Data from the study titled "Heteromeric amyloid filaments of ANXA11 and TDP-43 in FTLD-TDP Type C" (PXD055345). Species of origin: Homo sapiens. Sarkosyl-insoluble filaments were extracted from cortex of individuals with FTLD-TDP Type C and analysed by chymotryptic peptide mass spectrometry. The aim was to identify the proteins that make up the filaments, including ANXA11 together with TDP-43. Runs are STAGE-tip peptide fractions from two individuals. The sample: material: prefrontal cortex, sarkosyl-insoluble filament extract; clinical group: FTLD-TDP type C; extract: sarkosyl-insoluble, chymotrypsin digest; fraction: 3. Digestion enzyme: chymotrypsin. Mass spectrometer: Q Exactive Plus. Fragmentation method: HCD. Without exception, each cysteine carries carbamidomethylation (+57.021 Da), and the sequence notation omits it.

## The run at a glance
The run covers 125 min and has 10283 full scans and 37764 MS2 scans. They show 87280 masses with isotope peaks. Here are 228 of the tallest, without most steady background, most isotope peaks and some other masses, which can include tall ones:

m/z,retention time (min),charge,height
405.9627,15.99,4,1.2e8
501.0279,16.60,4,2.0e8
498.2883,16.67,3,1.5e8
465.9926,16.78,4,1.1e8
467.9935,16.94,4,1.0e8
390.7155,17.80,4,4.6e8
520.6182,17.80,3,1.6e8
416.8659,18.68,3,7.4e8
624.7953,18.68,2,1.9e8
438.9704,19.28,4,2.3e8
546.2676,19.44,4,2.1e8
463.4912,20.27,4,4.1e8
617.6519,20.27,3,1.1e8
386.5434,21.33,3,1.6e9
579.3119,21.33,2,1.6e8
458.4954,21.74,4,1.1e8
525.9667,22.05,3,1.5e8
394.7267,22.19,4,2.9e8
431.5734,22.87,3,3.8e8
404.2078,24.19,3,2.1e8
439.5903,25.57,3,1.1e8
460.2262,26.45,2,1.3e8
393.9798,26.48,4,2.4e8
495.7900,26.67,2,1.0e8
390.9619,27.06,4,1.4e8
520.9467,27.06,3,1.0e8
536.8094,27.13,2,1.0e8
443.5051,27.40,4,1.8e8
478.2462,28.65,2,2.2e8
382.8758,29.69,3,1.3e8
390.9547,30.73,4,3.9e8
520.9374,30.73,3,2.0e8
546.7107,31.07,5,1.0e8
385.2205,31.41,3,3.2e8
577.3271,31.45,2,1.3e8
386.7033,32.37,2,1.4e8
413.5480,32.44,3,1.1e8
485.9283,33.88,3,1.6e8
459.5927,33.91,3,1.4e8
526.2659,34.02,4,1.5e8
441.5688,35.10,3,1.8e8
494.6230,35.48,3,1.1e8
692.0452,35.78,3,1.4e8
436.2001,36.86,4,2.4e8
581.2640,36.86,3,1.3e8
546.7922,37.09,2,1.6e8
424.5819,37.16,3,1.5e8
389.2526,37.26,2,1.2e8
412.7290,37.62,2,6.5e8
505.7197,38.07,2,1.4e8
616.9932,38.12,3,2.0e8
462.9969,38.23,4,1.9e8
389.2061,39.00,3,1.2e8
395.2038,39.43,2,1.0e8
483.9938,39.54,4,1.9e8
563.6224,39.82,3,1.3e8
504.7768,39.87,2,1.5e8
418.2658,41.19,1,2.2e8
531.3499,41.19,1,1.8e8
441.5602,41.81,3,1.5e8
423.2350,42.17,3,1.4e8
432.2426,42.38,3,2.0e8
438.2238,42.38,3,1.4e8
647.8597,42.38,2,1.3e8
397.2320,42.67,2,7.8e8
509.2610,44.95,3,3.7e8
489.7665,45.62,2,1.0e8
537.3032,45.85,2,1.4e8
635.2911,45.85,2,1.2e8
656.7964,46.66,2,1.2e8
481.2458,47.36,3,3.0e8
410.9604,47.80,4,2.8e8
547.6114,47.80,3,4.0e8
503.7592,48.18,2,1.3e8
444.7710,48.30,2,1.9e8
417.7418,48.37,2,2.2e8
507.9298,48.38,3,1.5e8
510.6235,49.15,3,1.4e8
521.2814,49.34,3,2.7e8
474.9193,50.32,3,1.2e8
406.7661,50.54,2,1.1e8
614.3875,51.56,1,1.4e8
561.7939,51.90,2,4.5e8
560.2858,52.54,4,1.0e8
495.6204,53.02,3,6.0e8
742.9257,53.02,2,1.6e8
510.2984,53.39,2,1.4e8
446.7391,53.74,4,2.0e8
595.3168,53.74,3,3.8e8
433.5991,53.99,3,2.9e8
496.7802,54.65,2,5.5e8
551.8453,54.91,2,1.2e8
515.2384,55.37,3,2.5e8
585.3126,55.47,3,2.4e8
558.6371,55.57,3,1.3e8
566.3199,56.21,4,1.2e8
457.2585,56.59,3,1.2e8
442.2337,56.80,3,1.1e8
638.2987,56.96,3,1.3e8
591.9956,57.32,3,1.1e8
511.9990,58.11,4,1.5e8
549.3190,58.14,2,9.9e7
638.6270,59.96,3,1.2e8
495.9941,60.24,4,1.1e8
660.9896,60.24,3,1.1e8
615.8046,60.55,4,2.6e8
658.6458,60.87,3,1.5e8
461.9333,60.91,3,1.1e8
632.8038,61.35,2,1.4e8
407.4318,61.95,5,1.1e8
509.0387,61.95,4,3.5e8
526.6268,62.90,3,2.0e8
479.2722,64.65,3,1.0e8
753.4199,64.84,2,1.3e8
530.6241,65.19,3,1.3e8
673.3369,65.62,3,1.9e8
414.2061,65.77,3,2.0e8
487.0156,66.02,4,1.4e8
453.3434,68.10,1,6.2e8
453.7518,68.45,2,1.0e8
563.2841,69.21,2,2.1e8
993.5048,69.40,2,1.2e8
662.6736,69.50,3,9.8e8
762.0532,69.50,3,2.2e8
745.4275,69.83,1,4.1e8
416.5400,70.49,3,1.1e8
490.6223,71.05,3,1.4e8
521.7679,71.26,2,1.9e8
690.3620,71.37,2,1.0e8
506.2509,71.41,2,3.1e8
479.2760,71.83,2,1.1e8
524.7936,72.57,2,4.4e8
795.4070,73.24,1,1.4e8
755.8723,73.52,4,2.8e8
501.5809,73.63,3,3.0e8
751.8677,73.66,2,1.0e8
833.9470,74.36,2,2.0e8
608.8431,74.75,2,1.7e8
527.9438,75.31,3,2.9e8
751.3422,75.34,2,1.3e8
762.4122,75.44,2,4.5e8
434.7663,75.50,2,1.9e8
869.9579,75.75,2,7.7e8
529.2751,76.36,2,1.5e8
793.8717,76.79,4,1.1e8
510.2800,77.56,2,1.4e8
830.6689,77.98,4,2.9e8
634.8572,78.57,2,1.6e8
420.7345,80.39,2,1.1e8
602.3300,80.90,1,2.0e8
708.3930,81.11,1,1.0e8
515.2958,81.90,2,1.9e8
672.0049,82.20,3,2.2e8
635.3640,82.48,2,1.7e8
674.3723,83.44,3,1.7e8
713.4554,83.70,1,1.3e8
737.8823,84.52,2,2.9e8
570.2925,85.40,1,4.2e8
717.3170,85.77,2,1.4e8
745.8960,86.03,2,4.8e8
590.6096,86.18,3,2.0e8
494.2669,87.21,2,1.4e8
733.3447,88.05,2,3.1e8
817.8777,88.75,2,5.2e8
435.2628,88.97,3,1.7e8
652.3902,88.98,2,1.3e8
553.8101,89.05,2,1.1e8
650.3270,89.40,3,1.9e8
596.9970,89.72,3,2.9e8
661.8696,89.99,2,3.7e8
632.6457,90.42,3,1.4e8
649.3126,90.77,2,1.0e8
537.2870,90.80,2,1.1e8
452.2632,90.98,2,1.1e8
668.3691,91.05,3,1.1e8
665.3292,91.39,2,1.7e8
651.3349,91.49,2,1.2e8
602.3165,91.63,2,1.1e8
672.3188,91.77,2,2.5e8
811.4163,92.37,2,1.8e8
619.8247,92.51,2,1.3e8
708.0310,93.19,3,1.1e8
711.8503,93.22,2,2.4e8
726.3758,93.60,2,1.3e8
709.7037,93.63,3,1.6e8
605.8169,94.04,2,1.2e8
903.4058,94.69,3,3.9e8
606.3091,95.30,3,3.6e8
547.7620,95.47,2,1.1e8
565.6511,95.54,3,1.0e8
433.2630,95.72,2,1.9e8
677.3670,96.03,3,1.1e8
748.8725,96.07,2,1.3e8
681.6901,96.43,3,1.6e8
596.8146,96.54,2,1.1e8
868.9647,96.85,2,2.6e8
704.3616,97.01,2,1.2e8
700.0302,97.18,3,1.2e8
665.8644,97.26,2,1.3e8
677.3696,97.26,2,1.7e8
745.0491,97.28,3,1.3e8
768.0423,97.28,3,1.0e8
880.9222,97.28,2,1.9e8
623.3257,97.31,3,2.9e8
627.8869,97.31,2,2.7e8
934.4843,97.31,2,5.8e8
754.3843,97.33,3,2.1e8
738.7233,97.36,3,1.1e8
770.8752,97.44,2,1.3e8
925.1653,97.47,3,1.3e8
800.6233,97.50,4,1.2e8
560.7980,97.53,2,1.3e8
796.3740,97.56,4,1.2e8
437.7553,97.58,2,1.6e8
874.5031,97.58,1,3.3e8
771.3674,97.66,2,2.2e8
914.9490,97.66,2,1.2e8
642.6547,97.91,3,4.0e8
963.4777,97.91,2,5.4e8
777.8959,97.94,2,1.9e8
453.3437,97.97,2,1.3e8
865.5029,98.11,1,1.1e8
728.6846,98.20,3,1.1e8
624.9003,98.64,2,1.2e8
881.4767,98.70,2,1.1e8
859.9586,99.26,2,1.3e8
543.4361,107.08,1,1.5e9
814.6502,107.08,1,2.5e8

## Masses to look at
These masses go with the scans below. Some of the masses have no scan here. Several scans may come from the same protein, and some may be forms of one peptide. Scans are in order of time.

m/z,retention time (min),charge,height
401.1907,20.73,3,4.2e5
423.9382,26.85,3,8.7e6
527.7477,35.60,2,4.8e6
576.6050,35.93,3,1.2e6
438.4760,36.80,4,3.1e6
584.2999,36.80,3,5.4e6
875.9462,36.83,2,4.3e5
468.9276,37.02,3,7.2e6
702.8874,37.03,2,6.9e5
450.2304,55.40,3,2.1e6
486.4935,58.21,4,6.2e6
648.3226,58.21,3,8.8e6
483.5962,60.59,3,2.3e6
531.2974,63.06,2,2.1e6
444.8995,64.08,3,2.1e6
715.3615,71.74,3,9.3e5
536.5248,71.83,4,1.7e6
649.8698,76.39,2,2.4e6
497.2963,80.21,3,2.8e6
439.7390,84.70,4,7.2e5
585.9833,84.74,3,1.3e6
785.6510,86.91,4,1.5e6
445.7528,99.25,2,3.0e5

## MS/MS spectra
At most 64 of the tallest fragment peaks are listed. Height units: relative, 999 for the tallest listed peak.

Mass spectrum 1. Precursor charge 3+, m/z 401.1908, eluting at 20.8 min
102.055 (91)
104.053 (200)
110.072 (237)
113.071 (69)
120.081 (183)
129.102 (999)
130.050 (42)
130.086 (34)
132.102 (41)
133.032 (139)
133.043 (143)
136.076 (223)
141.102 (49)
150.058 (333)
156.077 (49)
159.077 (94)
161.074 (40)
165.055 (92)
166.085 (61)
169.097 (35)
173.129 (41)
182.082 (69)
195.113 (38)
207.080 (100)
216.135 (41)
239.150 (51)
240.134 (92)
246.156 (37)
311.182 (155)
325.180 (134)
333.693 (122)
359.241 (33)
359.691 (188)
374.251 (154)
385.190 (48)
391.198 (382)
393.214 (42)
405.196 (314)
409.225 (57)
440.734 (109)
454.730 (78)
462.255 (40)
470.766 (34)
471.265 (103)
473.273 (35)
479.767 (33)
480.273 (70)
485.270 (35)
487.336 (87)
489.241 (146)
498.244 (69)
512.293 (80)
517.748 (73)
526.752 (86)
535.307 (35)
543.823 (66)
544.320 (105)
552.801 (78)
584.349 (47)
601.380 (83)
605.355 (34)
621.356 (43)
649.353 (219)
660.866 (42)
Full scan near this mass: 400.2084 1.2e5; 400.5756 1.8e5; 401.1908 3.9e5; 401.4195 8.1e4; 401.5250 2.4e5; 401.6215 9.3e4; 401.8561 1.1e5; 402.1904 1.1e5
Marked peaks: 150.058 = y1 +M, 207.080 = y2 +G, 512.293 = b5, 649.353 = b6 +H, 325.180 = b6^2, 405.196 = b7^2 +C, 454.730 = b8^2 +V, 498.244 = b9^2 +S, 526.752 = b10^2 +G, 489.241 = b9-H2O^2, 517.748 = b10-H2O^2, 621.356 = a6, 104.053 = imm. M, 110.072 = imm. H, 133.043 = imm. C(cam)
Ranking:
1. RIGQGHCVSGM (secure, 99%)

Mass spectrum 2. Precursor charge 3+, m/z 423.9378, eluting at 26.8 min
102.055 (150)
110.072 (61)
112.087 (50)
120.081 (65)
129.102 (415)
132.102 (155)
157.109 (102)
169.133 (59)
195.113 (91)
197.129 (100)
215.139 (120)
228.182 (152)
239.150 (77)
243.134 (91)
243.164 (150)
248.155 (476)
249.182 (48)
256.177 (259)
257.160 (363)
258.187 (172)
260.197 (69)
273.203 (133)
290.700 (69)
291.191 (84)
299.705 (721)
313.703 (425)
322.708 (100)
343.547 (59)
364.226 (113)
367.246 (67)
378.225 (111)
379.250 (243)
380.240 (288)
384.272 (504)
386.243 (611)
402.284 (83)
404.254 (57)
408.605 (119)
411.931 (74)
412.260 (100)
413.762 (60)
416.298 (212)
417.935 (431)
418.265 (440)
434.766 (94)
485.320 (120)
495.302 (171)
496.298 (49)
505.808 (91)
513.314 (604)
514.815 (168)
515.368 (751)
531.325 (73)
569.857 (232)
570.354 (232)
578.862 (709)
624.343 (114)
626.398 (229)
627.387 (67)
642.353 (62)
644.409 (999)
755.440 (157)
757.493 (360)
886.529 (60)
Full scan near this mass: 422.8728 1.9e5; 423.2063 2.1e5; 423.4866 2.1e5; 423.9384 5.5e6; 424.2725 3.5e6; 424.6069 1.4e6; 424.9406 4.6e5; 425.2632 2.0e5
Marked peaks: 132.102 = y1 +L, 260.197 = y2 +K, 416.298 = y3 +R, 515.368 = y4 +V, 258.187 = y4^2, 644.409 = y5 +E, 322.708 = y5^2, 757.493 = y6 +L, 379.250 = y6^2, 886.529 = y7 +E, 256.177 = b2 +RV, 384.272 = b3 +K, 513.314 = b4 +E, 257.160 = b4^2, 626.398 = b5 +L, 313.703 = b5^2, 755.440 = b6 +E, 378.225 = b6^2, 505.808 = b8^2 +VR, 569.857 = b9^2 +K, 627.387 = y5-NH3, 434.766 = y7-H2O^2, 239.150 = b2-NH3, 120.081 = b2-NH3^2, 367.246 = b3-NH3, 495.302 = b4-H2O, 248.155 = b4-H2O^2, 228.182 = a2, 485.320 = a4, 417.935 = precursor-H2O^3, 418.265 = precursor-NH3^3, 215.139 = EL-CO internal, 243.134 = EL internal, 102.055 = imm. E, 112.087 = imm. R-NH3, 570.354 = b9^2+i
Ranking:
1. RVKELEVRKL (secure, 99%)

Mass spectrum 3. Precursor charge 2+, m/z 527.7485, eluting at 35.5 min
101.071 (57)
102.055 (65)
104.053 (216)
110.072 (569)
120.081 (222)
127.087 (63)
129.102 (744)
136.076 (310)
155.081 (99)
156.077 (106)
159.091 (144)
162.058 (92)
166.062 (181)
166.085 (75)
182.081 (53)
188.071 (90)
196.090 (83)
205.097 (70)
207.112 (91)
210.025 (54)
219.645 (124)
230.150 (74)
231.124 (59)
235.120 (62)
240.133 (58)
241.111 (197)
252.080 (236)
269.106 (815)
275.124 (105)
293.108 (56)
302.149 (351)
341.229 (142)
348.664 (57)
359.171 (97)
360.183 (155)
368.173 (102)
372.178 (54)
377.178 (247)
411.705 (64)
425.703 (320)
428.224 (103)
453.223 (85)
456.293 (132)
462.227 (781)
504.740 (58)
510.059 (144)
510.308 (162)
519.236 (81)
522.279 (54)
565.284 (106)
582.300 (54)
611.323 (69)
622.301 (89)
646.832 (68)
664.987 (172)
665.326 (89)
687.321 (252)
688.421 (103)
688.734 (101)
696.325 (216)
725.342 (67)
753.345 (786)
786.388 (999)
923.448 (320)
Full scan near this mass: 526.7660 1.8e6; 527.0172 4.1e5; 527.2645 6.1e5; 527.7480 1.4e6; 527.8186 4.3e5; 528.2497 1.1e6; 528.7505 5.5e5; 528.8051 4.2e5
Marked peaks: 205.097 = y1 +W, 302.149 = y2 +P, 359.171 = y3 +G, 687.321 = y6 +RGD, 786.388 = y7 +V, 923.448 = y8 +H, 462.227 = y8^2, 269.106 = b2 +MH, 368.173 = b3 +V, 696.325 = b6 +RGD, 348.664 = b6^2, 753.345 = b7 +G, 377.178 = b7^2, 425.703 = b8^2 +P, 453.223 = y8-H2O^2, 241.111 = a2, 519.236 = precursor-NH3^2, 127.087 = GP-CO internal, 155.081 = GP internal, 428.224 = VRGD internal, 104.053 = imm. M, 110.072 = imm. H, 159.091 = imm. W
Ranking:
1. MHVRGDGPW (secure, 99%)

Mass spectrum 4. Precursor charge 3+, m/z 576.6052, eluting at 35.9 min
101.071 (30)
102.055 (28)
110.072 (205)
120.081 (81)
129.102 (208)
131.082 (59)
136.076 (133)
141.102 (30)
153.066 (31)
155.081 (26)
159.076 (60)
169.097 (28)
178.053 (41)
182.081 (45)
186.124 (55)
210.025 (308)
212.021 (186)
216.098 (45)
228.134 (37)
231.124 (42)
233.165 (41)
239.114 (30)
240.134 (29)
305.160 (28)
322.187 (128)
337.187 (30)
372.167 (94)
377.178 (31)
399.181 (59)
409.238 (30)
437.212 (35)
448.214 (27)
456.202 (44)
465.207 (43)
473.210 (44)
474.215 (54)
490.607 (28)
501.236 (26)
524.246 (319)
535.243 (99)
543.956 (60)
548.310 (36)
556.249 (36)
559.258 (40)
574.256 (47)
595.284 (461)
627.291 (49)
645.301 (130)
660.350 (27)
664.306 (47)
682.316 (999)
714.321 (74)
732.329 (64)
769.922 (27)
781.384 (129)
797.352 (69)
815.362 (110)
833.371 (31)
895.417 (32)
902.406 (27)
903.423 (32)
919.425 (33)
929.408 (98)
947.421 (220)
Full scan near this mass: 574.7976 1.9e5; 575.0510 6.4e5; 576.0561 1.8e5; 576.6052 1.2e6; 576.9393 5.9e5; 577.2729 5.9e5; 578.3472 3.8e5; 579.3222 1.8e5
Marked peaks: 322.187 = y2 +RF, 437.212 = y3 +D, 524.246 = y4 +S, 595.284 = y5 +A, 682.316 = y6 +S, 781.384 = y7 +V, 895.417 = y8 +N, 448.214 = y8^2, 372.167 = b3 +YAH, 473.210 = b4 +T, 574.256 = b5 +T, 645.301 = b6 +A, 732.329 = b7 +S, 833.371 = b8 +T, 947.421 = b9 +N, 474.215 = b9^2, 305.160 = y2-NH3, 664.306 = y6-H2O, 556.249 = b5-H2O, 627.291 = b6-H2O, 714.321 = b7-H2O, 815.362 = b8-H2O, 929.408 = b9-H2O, 465.207 = b9-H2O^2, 919.425 = a9, 131.082 = AS-CO internal, 159.076 = AS internal, 216.098 = TN internal, 239.114 = HT internal, 110.072 = imm. H, 120.081 = imm. F, 136.076 = imm. Y
Ranking:
1. YAHTTASTNVSASDRF (secure, 99%)

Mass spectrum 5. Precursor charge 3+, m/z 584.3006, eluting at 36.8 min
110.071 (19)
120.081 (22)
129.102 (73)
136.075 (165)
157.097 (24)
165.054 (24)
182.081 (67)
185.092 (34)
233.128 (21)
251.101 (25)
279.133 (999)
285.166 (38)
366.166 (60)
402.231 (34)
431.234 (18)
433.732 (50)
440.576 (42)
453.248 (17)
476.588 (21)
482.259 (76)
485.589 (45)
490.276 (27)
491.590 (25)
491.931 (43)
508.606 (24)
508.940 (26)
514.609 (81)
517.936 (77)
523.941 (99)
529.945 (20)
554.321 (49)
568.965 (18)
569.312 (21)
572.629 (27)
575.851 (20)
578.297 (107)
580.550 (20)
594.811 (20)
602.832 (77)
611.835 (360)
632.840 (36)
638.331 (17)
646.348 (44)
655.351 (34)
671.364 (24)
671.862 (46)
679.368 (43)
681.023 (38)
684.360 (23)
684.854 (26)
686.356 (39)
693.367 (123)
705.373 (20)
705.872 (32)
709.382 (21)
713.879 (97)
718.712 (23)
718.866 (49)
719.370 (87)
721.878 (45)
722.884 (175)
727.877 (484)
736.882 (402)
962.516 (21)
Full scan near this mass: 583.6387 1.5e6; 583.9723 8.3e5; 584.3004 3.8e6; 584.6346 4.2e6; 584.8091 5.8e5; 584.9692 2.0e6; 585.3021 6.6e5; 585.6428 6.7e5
Marked peaks: 182.081 = y1 +Y, 279.133 = y2 +P, 366.166 = y3 +S, 285.166 = b2 +QR, 433.732 = b7^2, 490.276 = b8^2 +I, 554.321 = b9^2 +K, 611.835 = b10^2 +D, 693.367 = b11^2 +Y, 736.882 = b12^2 +S, 962.516 = b8-NH3, 602.832 = b10-H2O^2, 684.360 = b11-H2O^2, 684.854 = b11-NH3^2, 727.877 = b12-H2O^2, 578.297 = precursor-H2O^3, 157.097 = SP-CO internal, 185.092 = SP internal, 251.101 = YS internal, 136.075 = imm. Y
Ranking:
1. QRQRPAEIKDYSPY (secure, 99%)

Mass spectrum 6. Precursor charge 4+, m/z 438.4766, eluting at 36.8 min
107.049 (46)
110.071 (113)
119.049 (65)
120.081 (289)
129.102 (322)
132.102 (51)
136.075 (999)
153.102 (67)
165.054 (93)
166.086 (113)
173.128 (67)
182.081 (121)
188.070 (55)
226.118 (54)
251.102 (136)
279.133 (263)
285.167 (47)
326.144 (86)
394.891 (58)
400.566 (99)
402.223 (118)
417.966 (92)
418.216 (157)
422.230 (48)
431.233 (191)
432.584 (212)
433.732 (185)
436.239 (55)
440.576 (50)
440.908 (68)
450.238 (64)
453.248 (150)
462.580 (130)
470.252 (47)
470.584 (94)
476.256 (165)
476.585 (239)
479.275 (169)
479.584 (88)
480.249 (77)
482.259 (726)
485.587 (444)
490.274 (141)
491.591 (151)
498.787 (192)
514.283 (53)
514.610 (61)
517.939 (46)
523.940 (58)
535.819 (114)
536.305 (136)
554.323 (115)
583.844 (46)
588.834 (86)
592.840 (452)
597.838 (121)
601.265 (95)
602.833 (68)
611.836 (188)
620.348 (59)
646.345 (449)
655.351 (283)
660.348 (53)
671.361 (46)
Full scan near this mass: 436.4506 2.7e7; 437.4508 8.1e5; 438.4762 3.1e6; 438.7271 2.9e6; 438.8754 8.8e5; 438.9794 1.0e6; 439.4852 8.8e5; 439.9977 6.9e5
The same neutral mass as scan 5, at another charge and at about the same time. Recurring here: that scan's b2, b7^2, b8^2, b9^2, b10^2, y1 and y2.
Marked peaks: 182.081 = y1 +Y, 279.133 = y2 +P, 285.167 = b2 +QR, 433.732 = b7^2, 490.274 = b8^2 +I, 554.323 = b9^2 +K, 611.836 = b10^2 +D, 462.580 = b11^3 +Y, 491.591 = b12^3 +S, 523.940 = b13^3 +P, 602.833 = b10-H2O^2, 136.075 = imm. Y
Ranking:
1. QRQRPAEIKDYSPY (secure, 99%)

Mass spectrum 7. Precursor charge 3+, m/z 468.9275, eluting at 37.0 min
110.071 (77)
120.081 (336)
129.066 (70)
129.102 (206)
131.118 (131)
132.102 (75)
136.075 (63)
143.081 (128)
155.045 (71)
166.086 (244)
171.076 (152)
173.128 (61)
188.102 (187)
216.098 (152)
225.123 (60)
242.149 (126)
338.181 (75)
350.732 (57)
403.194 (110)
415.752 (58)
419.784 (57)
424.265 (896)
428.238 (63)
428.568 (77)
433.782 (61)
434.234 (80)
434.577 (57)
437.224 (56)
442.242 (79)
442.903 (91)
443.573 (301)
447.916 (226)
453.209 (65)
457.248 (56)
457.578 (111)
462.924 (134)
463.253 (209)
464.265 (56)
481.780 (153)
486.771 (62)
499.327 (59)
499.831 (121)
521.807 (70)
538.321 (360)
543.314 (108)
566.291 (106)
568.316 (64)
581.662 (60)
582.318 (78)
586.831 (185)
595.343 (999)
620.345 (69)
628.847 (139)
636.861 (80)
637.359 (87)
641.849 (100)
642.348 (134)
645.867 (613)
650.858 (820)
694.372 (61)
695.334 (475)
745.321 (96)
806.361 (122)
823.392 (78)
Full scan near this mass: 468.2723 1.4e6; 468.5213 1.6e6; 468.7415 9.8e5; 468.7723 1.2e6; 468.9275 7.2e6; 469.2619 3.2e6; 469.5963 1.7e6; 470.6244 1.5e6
Marked peaks: 166.086 = y1 +F, 424.265 = y7^2, 481.780 = y8^2 +D, 538.321 = y9^2 +I, 595.343 = y10^2 +N, 645.867 = y11^2 +T, 216.098 = b2 +NT, 620.345 = b11^2, 415.752 = y7-NH3^2, 586.831 = y10-NH3^2, 636.861 = y11-H2O^2, 637.359 = y11-NH3^2, 188.102 = a2, 462.924 = precursor-H2O^3, 463.253 = precursor-NH3^3, 442.242 = IDGR internal, 120.081 = imm. F
Ranking:
1. NTNIDGRRKIAF (secure, 99%)

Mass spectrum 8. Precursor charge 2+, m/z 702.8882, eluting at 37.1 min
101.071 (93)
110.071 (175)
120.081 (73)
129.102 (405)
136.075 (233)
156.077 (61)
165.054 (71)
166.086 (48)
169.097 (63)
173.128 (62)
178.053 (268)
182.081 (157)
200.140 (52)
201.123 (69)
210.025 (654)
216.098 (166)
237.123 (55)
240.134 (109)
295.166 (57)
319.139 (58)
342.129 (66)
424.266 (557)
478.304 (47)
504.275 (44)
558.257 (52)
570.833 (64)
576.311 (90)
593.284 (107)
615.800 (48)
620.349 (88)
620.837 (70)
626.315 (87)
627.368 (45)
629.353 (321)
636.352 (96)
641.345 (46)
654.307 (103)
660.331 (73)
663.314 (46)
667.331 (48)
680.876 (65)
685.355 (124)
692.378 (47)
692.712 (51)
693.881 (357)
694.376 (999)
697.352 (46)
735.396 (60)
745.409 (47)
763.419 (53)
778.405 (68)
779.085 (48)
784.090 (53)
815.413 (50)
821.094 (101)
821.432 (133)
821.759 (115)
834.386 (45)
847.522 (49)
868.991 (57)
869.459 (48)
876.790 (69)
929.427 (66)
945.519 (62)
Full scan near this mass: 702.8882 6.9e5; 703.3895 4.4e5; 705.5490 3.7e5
The same neutral mass as scan 7, at another charge and at about the same time. Recurring here: scan 7's b2, b11^2, y1 and y7^2.
Marked peaks: 166.086 = y1 +F, 237.123 = y2 +A, 478.304 = y4 +KI, 847.522 = y7 +GRR, 424.266 = y7^2, 216.098 = b2 +NT, 558.257 = b5 +NID, 620.349 = b11^2, 945.519 = y8-NH3, 576.311 = b10-NH3^2, 693.881 = precursor-H2O^2, 694.376 = precursor-NH3^2, 120.081 = imm. F
Ranking:
1. NTNIDGRRKIAF (probable, 90%)

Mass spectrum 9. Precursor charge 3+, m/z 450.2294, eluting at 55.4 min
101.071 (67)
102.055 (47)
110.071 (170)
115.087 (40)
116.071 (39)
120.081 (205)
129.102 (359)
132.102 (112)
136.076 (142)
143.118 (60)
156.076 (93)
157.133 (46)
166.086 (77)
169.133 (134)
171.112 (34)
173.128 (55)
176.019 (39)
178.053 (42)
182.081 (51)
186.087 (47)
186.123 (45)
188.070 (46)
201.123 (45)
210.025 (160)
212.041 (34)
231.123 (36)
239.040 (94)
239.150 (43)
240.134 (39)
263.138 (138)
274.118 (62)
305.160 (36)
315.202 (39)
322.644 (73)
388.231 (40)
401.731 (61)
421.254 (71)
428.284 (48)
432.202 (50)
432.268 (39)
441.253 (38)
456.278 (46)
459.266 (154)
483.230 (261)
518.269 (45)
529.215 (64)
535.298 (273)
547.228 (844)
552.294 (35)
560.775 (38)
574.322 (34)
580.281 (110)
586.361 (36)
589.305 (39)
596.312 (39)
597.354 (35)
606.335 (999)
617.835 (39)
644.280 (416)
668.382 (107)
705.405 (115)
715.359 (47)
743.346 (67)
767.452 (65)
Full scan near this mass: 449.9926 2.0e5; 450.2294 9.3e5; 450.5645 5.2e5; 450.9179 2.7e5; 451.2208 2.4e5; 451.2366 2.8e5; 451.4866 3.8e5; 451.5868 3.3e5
Marked peaks: 166.086 = y1 +F, 421.254 = y3 +VR, 535.298 = y4 +N, 606.335 = y5 +A, 705.405 = y6 +V, 401.731 = y7^2 +P, 432.202 = b4, 547.228 = b5 +D, 274.118 = b5^2, 644.280 = b6 +P, 322.644 = b6^2, 743.346 = b7 +V, 305.160 = y2-NH3, 518.269 = y4-NH3, 589.305 = y5-NH3, 483.230 = b5-CH4SO, 529.215 = b5-H2O, 580.281 = b6-CH4SO, 715.359 = a7, 143.118 = VA-CO internal, 171.112 = VA internal, 186.087 = AN internal, 441.253 = ANVR internal, 120.081 = imm. F
Ranking:
1. RM(+15.99)AGDPVANVRF (secure, 99%)

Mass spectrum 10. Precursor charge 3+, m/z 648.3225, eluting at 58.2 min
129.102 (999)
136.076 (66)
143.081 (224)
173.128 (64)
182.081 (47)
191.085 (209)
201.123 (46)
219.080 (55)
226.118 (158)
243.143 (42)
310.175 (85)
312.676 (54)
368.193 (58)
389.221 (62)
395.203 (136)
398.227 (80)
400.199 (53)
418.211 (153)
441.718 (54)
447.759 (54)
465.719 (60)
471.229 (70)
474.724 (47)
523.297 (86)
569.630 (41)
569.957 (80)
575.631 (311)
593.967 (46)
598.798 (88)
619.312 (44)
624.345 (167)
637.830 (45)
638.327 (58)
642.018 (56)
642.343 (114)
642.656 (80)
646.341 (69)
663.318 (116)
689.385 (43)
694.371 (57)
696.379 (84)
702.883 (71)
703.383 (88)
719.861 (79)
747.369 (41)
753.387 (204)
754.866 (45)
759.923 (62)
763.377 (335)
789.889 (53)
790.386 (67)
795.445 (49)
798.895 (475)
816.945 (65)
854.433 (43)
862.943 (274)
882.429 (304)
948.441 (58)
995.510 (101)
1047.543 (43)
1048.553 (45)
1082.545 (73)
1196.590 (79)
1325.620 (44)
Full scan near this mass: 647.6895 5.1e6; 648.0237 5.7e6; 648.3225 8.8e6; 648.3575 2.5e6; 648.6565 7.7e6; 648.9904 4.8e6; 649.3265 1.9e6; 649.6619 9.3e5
Marked peaks: 182.081 = y1 +Y, 395.203 = y3 +GR, 523.297 = y4 +K, 624.345 = y5 +T, 312.676 = y5^2, 753.387 = y6 +E, 882.429 = y7 +E, 441.718 = y7^2, 995.510 = y8 +L, 1082.545 = y9 +S, 1196.590 = y10 +N, 598.798 = y10^2, 1325.620 = y11 +E, 663.318 = y11^2, 719.861 = y12^2 +L, 763.377 = y13^2 +S, 798.895 = y14^2 +A, 862.943 = y15^2 +K, 575.631 = y15^3, 619.312 = y16^3 +M, 219.080 = b2 +SM, 418.211 = b4 +KA, 747.369 = b7 +SLE, 948.441 = b9 +NS, 474.724 = b9^2, 368.193 = y6-H2O^2, 754.866 = y13-NH3^2, 789.889 = y14-H2O^2, 790.386 = y14-NH3^2, 854.433 = y15-NH3^2, 400.199 = b4-H2O, 465.719 = b9-H2O^2, 191.085 = a2, 173.128 = SL-CO internal, 201.123 = SL internal, 136.076 = imm. Y
Ranking:
1. SMKASLENSLEETKGRY (secure, 99%)
Likely interfering peptide: NAREPKVVNGPEILNKY (3+), giving 310.175 = y2, 471.229 = b4, 696.379 = b6, 795.445 = b7, 1047.543 = y9

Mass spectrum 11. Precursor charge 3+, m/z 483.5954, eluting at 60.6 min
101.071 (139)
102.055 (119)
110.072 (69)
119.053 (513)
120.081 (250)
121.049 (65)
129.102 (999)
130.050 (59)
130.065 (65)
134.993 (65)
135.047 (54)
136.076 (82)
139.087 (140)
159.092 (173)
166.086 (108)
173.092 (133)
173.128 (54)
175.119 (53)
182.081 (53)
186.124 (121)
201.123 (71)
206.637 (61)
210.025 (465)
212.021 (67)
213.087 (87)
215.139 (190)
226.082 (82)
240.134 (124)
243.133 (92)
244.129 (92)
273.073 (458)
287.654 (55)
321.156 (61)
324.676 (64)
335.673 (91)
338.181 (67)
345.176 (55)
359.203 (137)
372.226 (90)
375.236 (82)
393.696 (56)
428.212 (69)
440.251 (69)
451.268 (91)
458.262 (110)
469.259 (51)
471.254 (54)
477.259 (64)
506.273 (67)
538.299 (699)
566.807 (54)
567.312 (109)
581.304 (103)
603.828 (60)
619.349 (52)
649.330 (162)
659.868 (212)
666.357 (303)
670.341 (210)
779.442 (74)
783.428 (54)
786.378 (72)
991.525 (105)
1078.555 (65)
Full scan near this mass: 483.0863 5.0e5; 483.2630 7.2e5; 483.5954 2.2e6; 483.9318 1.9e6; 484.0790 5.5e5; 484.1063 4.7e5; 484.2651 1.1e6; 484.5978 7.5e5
Marked peaks: 182.081 = y1 +Y, 338.181 = y2 +R, 451.268 = y3 +L, 538.299 = y4 +S, 666.357 = y5 +Q, 779.442 = y6 +L, 991.525 = y8 +PD, 1078.555 = y9 +S, 603.828 = y10^2 +K, 243.133 = b2 +LE, 458.262 = b4 +KS, 670.341 = b6 +PD, 335.673 = b6^2, 783.428 = b7 +L, 321.156 = y2-NH3, 649.330 = y5-NH3, 324.676 = y5-H2O^2, 440.251 = b4-H2O, 215.139 = a2, 345.176 = EKS internal, 428.212 = KSPD internal, 101.071 = imm. Q, 102.055 = imm. E, 136.076 = imm. Y
Ranking:
1. LEKSPDLQSLRY (secure, 99%)

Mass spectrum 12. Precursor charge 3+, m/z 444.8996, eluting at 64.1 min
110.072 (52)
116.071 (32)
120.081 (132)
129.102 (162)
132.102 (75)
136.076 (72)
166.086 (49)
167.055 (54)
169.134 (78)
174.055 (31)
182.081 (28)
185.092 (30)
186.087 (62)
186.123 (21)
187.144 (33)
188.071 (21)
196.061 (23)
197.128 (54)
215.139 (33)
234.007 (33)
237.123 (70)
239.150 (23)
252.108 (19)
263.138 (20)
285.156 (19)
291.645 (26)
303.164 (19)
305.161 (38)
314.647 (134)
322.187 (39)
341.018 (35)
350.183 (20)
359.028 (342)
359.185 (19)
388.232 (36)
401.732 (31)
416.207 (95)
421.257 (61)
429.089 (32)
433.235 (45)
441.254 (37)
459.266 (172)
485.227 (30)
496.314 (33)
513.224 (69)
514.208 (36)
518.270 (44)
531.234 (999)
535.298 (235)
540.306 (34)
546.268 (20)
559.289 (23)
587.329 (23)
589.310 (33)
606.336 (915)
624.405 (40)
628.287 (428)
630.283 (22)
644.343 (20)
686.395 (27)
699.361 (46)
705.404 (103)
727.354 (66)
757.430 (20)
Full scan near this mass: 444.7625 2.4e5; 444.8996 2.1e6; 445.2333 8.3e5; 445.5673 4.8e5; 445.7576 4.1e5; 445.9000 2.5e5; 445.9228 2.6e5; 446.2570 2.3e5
Compared with scan 9, the neutral mass is about 15.99 Da lighter. Recurring here: that scan's y1, y3, y4, y5, y6 and y7^2. Moved by the same mass, divided by the ion's charge: that scan's b4 to 416.207, b5 to 531.234, b6 to 628.287, b6^2 to 314.647, b7 to 727.354.
Marked peaks: 166.086 = y1 +F, 322.187 = y2 +R, 421.257 = y3 +V, 535.298 = y4 +N, 606.336 = y5 +A, 705.404 = y6 +V, 401.732 = y7^2 +P, 359.185 = b3 +RMA, 416.207 = b4 +G, 531.234 = b5 +D, 628.287 = b6 +P, 314.647 = b6^2, 727.354 = b7 +V, 305.161 = y2-NH3, 518.270 = y4-NH3, 589.310 = y5-NH3, 513.224 = b5-H2O, 514.208 = b5-NH3, 699.361 = a7, 169.134 = PV-CO internal, 186.087 = AN internal, 197.128 = PV internal, 285.156 = VAN internal, 441.254 = ANVR internal, 120.081 = imm. F
Ranking:
1. RMAGDPVANVRF (secure, 99%)

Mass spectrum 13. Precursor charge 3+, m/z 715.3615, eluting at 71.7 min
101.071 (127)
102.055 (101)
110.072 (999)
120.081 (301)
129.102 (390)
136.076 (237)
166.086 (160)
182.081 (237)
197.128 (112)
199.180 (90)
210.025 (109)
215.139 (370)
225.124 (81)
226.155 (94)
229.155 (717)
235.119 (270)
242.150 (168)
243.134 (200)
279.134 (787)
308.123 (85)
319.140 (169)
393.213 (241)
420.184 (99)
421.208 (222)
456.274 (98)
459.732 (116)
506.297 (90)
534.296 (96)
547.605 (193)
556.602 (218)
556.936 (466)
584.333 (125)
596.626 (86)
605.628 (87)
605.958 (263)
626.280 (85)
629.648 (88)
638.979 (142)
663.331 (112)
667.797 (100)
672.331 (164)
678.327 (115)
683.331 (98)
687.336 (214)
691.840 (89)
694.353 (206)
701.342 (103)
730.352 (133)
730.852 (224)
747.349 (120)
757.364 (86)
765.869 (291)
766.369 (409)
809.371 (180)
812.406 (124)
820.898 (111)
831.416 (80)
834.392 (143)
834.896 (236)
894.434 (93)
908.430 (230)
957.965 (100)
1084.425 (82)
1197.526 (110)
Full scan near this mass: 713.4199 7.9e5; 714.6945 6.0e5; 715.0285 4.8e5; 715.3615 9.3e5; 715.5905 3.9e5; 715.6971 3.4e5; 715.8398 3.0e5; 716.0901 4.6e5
Marked peaks: 229.155 = y2 +PL, 957.965 = y17^2, 638.979 = y17^3, 694.353 = b6, 831.416 = b7 +H, 459.732 = b8^2 +S, 730.352 = b13^2, 765.869 = b14^2 +A, 834.392 = b15^2 +H, 757.364 = b14-NH3^2, 102.055 = imm. E, 110.072 = imm. H, 120.081 = imm. F, 730.852 = b13^2+i, 766.369 = b14^2+i, 834.896 = b15^2+i
Ranking:
1. RAISHEHSPSDLEAHFVPL with an M+2 precursor (probable, 90%)

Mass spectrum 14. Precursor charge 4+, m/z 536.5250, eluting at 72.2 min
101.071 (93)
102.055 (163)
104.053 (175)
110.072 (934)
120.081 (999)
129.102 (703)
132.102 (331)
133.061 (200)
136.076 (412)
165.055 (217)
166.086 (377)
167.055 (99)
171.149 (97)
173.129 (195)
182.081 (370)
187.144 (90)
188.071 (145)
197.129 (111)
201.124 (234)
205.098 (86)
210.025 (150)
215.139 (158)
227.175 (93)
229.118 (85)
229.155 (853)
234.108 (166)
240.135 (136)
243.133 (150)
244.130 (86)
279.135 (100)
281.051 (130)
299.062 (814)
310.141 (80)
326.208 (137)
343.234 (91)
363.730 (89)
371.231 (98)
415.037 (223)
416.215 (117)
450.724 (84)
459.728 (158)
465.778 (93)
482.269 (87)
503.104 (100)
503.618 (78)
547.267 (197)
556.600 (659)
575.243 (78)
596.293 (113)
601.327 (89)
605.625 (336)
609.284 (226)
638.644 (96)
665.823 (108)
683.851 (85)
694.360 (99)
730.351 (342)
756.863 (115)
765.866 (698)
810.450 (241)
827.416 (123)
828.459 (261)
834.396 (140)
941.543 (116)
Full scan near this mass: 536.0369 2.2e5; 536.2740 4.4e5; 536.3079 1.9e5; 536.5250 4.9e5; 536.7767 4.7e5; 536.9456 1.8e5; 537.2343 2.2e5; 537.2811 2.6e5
Marked peaks: 132.102 = y1 +L, 229.155 = y2 +P, 694.360 = b6, 416.215 = b7^2 +H, 459.728 = b8^2 +S, 609.284 = b11^2 +PSD, 665.823 = b12^2 +L, 730.351 = b13^2 +E, 765.866 = b14^2 +A, 834.396 = b15^2 +H, 556.600 = b15^3, 605.625 = b16^3 +F, 638.644 = b17^3 +V, 450.724 = b8-H2O^2, 756.863 = b14-H2O^2, 173.129 = IS-CO internal, 197.129 = VP internal, 201.124 = IS internal, 215.139 = LE-CO internal, 229.118 = DL internal, 243.133 = LE internal, 102.055 = imm. E, 110.072 = imm. H, 120.081 = imm. F
Ranking:
1. RAISHEHSPSDLEAHFVPL with an M+1 precursor (secure, 99%)

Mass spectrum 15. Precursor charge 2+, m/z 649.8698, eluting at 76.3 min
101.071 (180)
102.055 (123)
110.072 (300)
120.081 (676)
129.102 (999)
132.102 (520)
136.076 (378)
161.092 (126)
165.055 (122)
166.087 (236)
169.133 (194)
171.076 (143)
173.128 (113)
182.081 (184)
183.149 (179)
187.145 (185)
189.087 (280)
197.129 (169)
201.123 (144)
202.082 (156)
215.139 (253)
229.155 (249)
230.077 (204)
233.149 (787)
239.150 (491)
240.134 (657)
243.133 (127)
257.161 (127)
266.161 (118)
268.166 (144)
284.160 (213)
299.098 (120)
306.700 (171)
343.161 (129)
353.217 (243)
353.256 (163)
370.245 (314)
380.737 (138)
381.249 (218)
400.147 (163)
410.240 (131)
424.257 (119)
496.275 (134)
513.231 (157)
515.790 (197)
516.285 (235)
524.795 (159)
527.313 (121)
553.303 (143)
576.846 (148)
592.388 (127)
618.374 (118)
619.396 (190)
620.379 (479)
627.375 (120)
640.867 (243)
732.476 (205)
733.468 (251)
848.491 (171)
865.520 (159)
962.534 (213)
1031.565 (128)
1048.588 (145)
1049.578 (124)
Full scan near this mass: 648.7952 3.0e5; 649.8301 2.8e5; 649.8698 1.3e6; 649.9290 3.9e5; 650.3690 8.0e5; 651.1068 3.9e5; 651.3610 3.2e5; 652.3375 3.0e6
Marked peaks: 132.102 = y1 +L, 233.149 = y2 +T, 257.161 = b2 +QK, 370.245 = b3 +I, 865.520 = b8, 215.139 = y2-H2O, 239.150 = b2-H2O, 240.134 = b2-NH3, 353.217 = b3-NH3, 410.240 = b4-NH3, 619.396 = b6-H2O, 620.379 = b6-NH3, 732.476 = b7-H2O, 733.468 = b7-NH3, 848.491 = b8-NH3, 424.257 = b8-H2O^2, 962.534 = b9-NH3, 1048.588 = b10-H2O, 524.795 = b10-H2O^2, 101.071 = a1, 640.867 = precursor-H2O^2, 161.092 = ST-CO internal, 171.076 = ST-H2O internal, 189.087 = ST internal, 202.082 = NS internal, 230.077 = DN internal, 268.166 = IGP internal, 343.161 = LDN internal, 381.249 = IGPI internal
Ranking:
1. QKIGPILDNSTL (probable, 90%)

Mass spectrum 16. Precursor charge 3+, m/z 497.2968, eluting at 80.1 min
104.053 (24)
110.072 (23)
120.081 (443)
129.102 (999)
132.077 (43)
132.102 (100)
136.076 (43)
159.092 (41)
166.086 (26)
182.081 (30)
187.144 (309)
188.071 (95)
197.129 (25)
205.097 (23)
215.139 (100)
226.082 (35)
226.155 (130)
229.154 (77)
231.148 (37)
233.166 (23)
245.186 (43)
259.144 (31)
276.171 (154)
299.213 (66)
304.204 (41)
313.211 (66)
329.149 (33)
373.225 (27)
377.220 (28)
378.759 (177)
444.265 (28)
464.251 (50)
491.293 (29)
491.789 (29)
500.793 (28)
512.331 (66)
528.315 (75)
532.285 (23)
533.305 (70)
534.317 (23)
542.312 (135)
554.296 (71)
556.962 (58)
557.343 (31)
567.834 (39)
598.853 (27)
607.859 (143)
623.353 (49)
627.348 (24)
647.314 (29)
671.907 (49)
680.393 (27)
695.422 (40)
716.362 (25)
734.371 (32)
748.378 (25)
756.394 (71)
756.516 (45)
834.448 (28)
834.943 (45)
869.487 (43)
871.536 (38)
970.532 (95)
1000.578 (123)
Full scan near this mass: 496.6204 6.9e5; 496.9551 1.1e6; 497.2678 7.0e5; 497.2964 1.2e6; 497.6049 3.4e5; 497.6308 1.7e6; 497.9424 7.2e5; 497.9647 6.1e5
Marked peaks: 132.102 = y1 +L, 245.186 = y2 +I, 187.144 = y3^2 +K, 756.516 = y6 +LRN, 378.759 = y6^2, 871.536 = y7 +D, 1000.578 = y8 +E, 500.793 = y8^2, 607.859 = y10^2 +TI, 671.907 = y11^2 +K, 276.171 = b2 +FK, 377.220 = b3 +T, 734.371 = b6 +IED, 623.353 = b10^2, 491.789 = y8-H2O^2, 598.853 = y10-H2O^2, 259.144 = b2-NH3, 716.362 = b6-H2O, 491.293 = precursor-H2O^3, 512.331 = LRNK internal, 120.081 = imm. F
Ranking:
1. FKTIEDLRNKIL (uncertain, 50%)
2. FKTIEDLRNKII (uncertain, 50%)

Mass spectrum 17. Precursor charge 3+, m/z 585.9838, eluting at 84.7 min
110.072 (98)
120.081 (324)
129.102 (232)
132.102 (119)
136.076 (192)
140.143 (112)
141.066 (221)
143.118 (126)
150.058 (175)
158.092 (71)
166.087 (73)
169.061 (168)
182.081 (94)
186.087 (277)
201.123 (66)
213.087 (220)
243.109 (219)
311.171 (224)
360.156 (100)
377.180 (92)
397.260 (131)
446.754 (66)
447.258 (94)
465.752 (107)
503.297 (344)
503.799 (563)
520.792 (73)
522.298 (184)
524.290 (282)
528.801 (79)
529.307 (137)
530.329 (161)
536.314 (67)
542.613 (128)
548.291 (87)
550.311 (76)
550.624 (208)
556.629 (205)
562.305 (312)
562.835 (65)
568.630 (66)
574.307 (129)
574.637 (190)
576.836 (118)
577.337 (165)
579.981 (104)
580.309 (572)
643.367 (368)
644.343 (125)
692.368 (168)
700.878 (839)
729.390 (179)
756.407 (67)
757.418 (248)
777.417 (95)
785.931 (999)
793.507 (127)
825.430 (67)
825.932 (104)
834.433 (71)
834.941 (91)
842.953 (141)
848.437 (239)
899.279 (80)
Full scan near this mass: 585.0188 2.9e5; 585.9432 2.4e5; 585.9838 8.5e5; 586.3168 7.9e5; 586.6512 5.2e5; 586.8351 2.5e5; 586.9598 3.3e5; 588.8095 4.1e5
Marked peaks: 132.102 = y1 +L, 530.329 = y4 +LER, 465.752 = y7^2 +RED, 522.298 = y8^2 +L, 643.367 = y10^2 +NK, 700.878 = y11^2 +D, 757.418 = y12^2 +L, 785.931 = y13^2 +G, 524.290 = y13^3, 842.953 = y14^2 +N, 562.305 = y14^3, 186.087 = b2 +AN, 243.109 = b3 +G, 577.337 = y9-H2O^2, 692.368 = y11-NH3^2, 777.417 = y13-NH3^2, 834.433 = y14-NH3^2, 169.061 = b2-NH3, 158.092 = a2, 579.981 = precursor-H2O^3, 580.309 = precursor-NH3^3, 834.941 = y14-NH3^2+i
Ranking:
1. ANGLDNKLREDLERL (secure, 99%)

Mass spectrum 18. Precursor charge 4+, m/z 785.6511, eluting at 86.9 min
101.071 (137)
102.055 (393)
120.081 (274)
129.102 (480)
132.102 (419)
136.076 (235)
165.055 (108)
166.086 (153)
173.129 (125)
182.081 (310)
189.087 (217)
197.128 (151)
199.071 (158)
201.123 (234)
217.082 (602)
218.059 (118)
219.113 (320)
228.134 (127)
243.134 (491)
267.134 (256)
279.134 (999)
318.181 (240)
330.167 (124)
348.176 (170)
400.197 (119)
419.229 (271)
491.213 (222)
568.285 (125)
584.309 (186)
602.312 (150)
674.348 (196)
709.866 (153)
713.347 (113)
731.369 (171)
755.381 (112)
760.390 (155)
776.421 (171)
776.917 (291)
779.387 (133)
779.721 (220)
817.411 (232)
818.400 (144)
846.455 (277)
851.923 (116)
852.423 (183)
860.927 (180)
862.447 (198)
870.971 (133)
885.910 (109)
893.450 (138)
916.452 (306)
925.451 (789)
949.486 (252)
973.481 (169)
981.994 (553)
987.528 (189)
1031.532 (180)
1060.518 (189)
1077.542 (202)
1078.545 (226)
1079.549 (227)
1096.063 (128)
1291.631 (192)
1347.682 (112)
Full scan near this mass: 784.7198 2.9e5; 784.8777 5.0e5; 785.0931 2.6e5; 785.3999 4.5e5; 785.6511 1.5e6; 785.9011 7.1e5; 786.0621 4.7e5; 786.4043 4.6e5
Marked peaks: 132.102 = y1 +L, 348.176 = y3 +SE, 862.447 = y8, 949.486 = y9 +S, 1077.542 = y10 +Q, 1347.682 = b11, 674.348 = b11^2, 709.866 = b12^2 +A, 760.390 = b13^2 +T, 817.411 = b14^2 +N, 860.927 = b15^2 +S, 925.451 = b16^2 +E, 981.994 = b17^2 +L, 1031.532 = b18^2 +V, 893.450 = b24^3, 243.134 = y2-H2O, 330.167 = y3-H2O, 1060.518 = y10-NH3, 1079.549 = y20-H2O^2, 851.923 = b15-H2O^2, 852.423 = b15-NH3^2, 916.452 = b16-H2O^2, 973.481 = b17-NH3^2, 400.197 = NRE internal, 101.071 = imm. Q, 102.055 = imm. E, 120.081 = imm. F, 1078.545 = y10+i
Ranking:
1. FTKTEELNREVATNSELVQSGKSEISEL with an M+1 precursor (probable, 90%)

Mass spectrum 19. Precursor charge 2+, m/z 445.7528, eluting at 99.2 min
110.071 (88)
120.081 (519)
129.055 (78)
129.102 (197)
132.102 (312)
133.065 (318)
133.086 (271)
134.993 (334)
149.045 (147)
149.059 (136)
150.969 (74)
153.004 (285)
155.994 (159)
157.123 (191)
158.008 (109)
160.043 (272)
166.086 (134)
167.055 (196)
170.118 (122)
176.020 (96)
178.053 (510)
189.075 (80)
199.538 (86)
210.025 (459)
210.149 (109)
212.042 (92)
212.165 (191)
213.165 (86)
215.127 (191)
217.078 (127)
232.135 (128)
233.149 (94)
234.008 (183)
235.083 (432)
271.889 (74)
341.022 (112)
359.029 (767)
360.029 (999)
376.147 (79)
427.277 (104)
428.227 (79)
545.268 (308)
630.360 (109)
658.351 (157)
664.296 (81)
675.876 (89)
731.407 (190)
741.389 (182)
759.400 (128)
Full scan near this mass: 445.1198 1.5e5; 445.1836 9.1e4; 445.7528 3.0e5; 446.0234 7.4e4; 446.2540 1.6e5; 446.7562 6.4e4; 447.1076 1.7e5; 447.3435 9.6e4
Marked peaks: -
Ranking: none found

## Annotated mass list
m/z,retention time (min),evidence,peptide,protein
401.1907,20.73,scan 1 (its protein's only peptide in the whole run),RIGQGHCVSGM,FBN1 (rests on one peptide)
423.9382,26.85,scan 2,RVKELEVRKL,NDUFB5
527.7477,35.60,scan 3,MHVRGDGPW,NDUFB5
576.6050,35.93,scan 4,YAHTTASTNVSASDRF,UNC13A (or a close relative)
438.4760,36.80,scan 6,QRQRPAEIKDYSPY,"KRT14 (or a close relative), a contaminant"
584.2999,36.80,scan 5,QRQRPAEIKDYSPY,"KRT14 (or a close relative), a contaminant"
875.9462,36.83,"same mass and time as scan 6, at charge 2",QRQRPAEIKDYSPY,"KRT14 (or a close relative), a contaminant"
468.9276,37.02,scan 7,NTNIDGRRKIAF,RPS18
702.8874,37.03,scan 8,NTNIDGRRKIAF,RPS18
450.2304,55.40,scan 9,RM(+15.99)AGDPVANVRF,PPP2R1A
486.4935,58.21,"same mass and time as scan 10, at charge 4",SMKASLENSLEETKGRY,"KRT14 (or a close relative), a contaminant"
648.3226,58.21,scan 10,SMKASLENSLEETKGRY,"KRT14 (or a close relative), a contaminant"
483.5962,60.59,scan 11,LEKSPDLQSLRY,UNC13A (or a close relative)
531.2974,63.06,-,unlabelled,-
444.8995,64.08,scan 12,RMAGDPVANVRF,PPP2R1A
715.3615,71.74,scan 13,RAISHEHSPSDLEAHFVPL with an M+2 precursor,PPP2R1A
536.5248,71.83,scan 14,RAISHEHSPSDLEAHFVPL with an M+1 precursor,PPP2R1A
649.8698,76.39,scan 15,QKIGPILDNSTL,PPP2R1A
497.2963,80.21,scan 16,FKTIEDLRNKIL (I or L uncertain),"KRT14 (or a close relative), a contaminant"
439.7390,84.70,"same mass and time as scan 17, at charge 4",ANGLDNKLREDLERL,RPS18
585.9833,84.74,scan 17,ANGLDNKLREDLERL,RPS18
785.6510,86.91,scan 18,FTKTEELNREVATNSELVQSGKSEISEL with an M+1 precursor,"KRT14 (or a close relative), a contaminant"
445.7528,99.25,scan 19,unlabelled,-

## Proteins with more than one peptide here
- Scans 2 and 3: 2 peptides of NADH dehydrogenase [ubiquinone] 1 beta subcomplex subunit 5, mitochondrial (NDUFB5, O43674). These scans cover residues 150-168 of its 189 residues.
- Scans 4 and 11: 2 peptides of Protein unc-13 homolog A (UNC13A, Q9UPW8). These scans cover residues 908-923 and 1485-1496 of its 1703 residues. Each could also come from a close relative.
- Scans 5, 6, 10, 16 and 18: 4 peptides of Keratin, type I cytoskeletal 14 (KRT14, P02533), a common contaminant. These scans cover residues 152-177, 307-334 and 350-366 of its 472 residues. 2 of the peptides could also come from a close relative.
- Scans 7, 8 and 17: 2 peptides of Small ribosomal subunit protein uS13 (RPS18, P62269). These scans cover residues 17-28 and 100-114 of its 152 residues.
- Scans 9, 12, 13, 14 and 15: 3 peptides of Serine/threonine-protein phosphatase 2A 65 kDa regulatory subunit A alpha isoform (PPP2R1A, P30153). These scans cover residues 113-131, 527-538 and 545-556 of its 589 residues.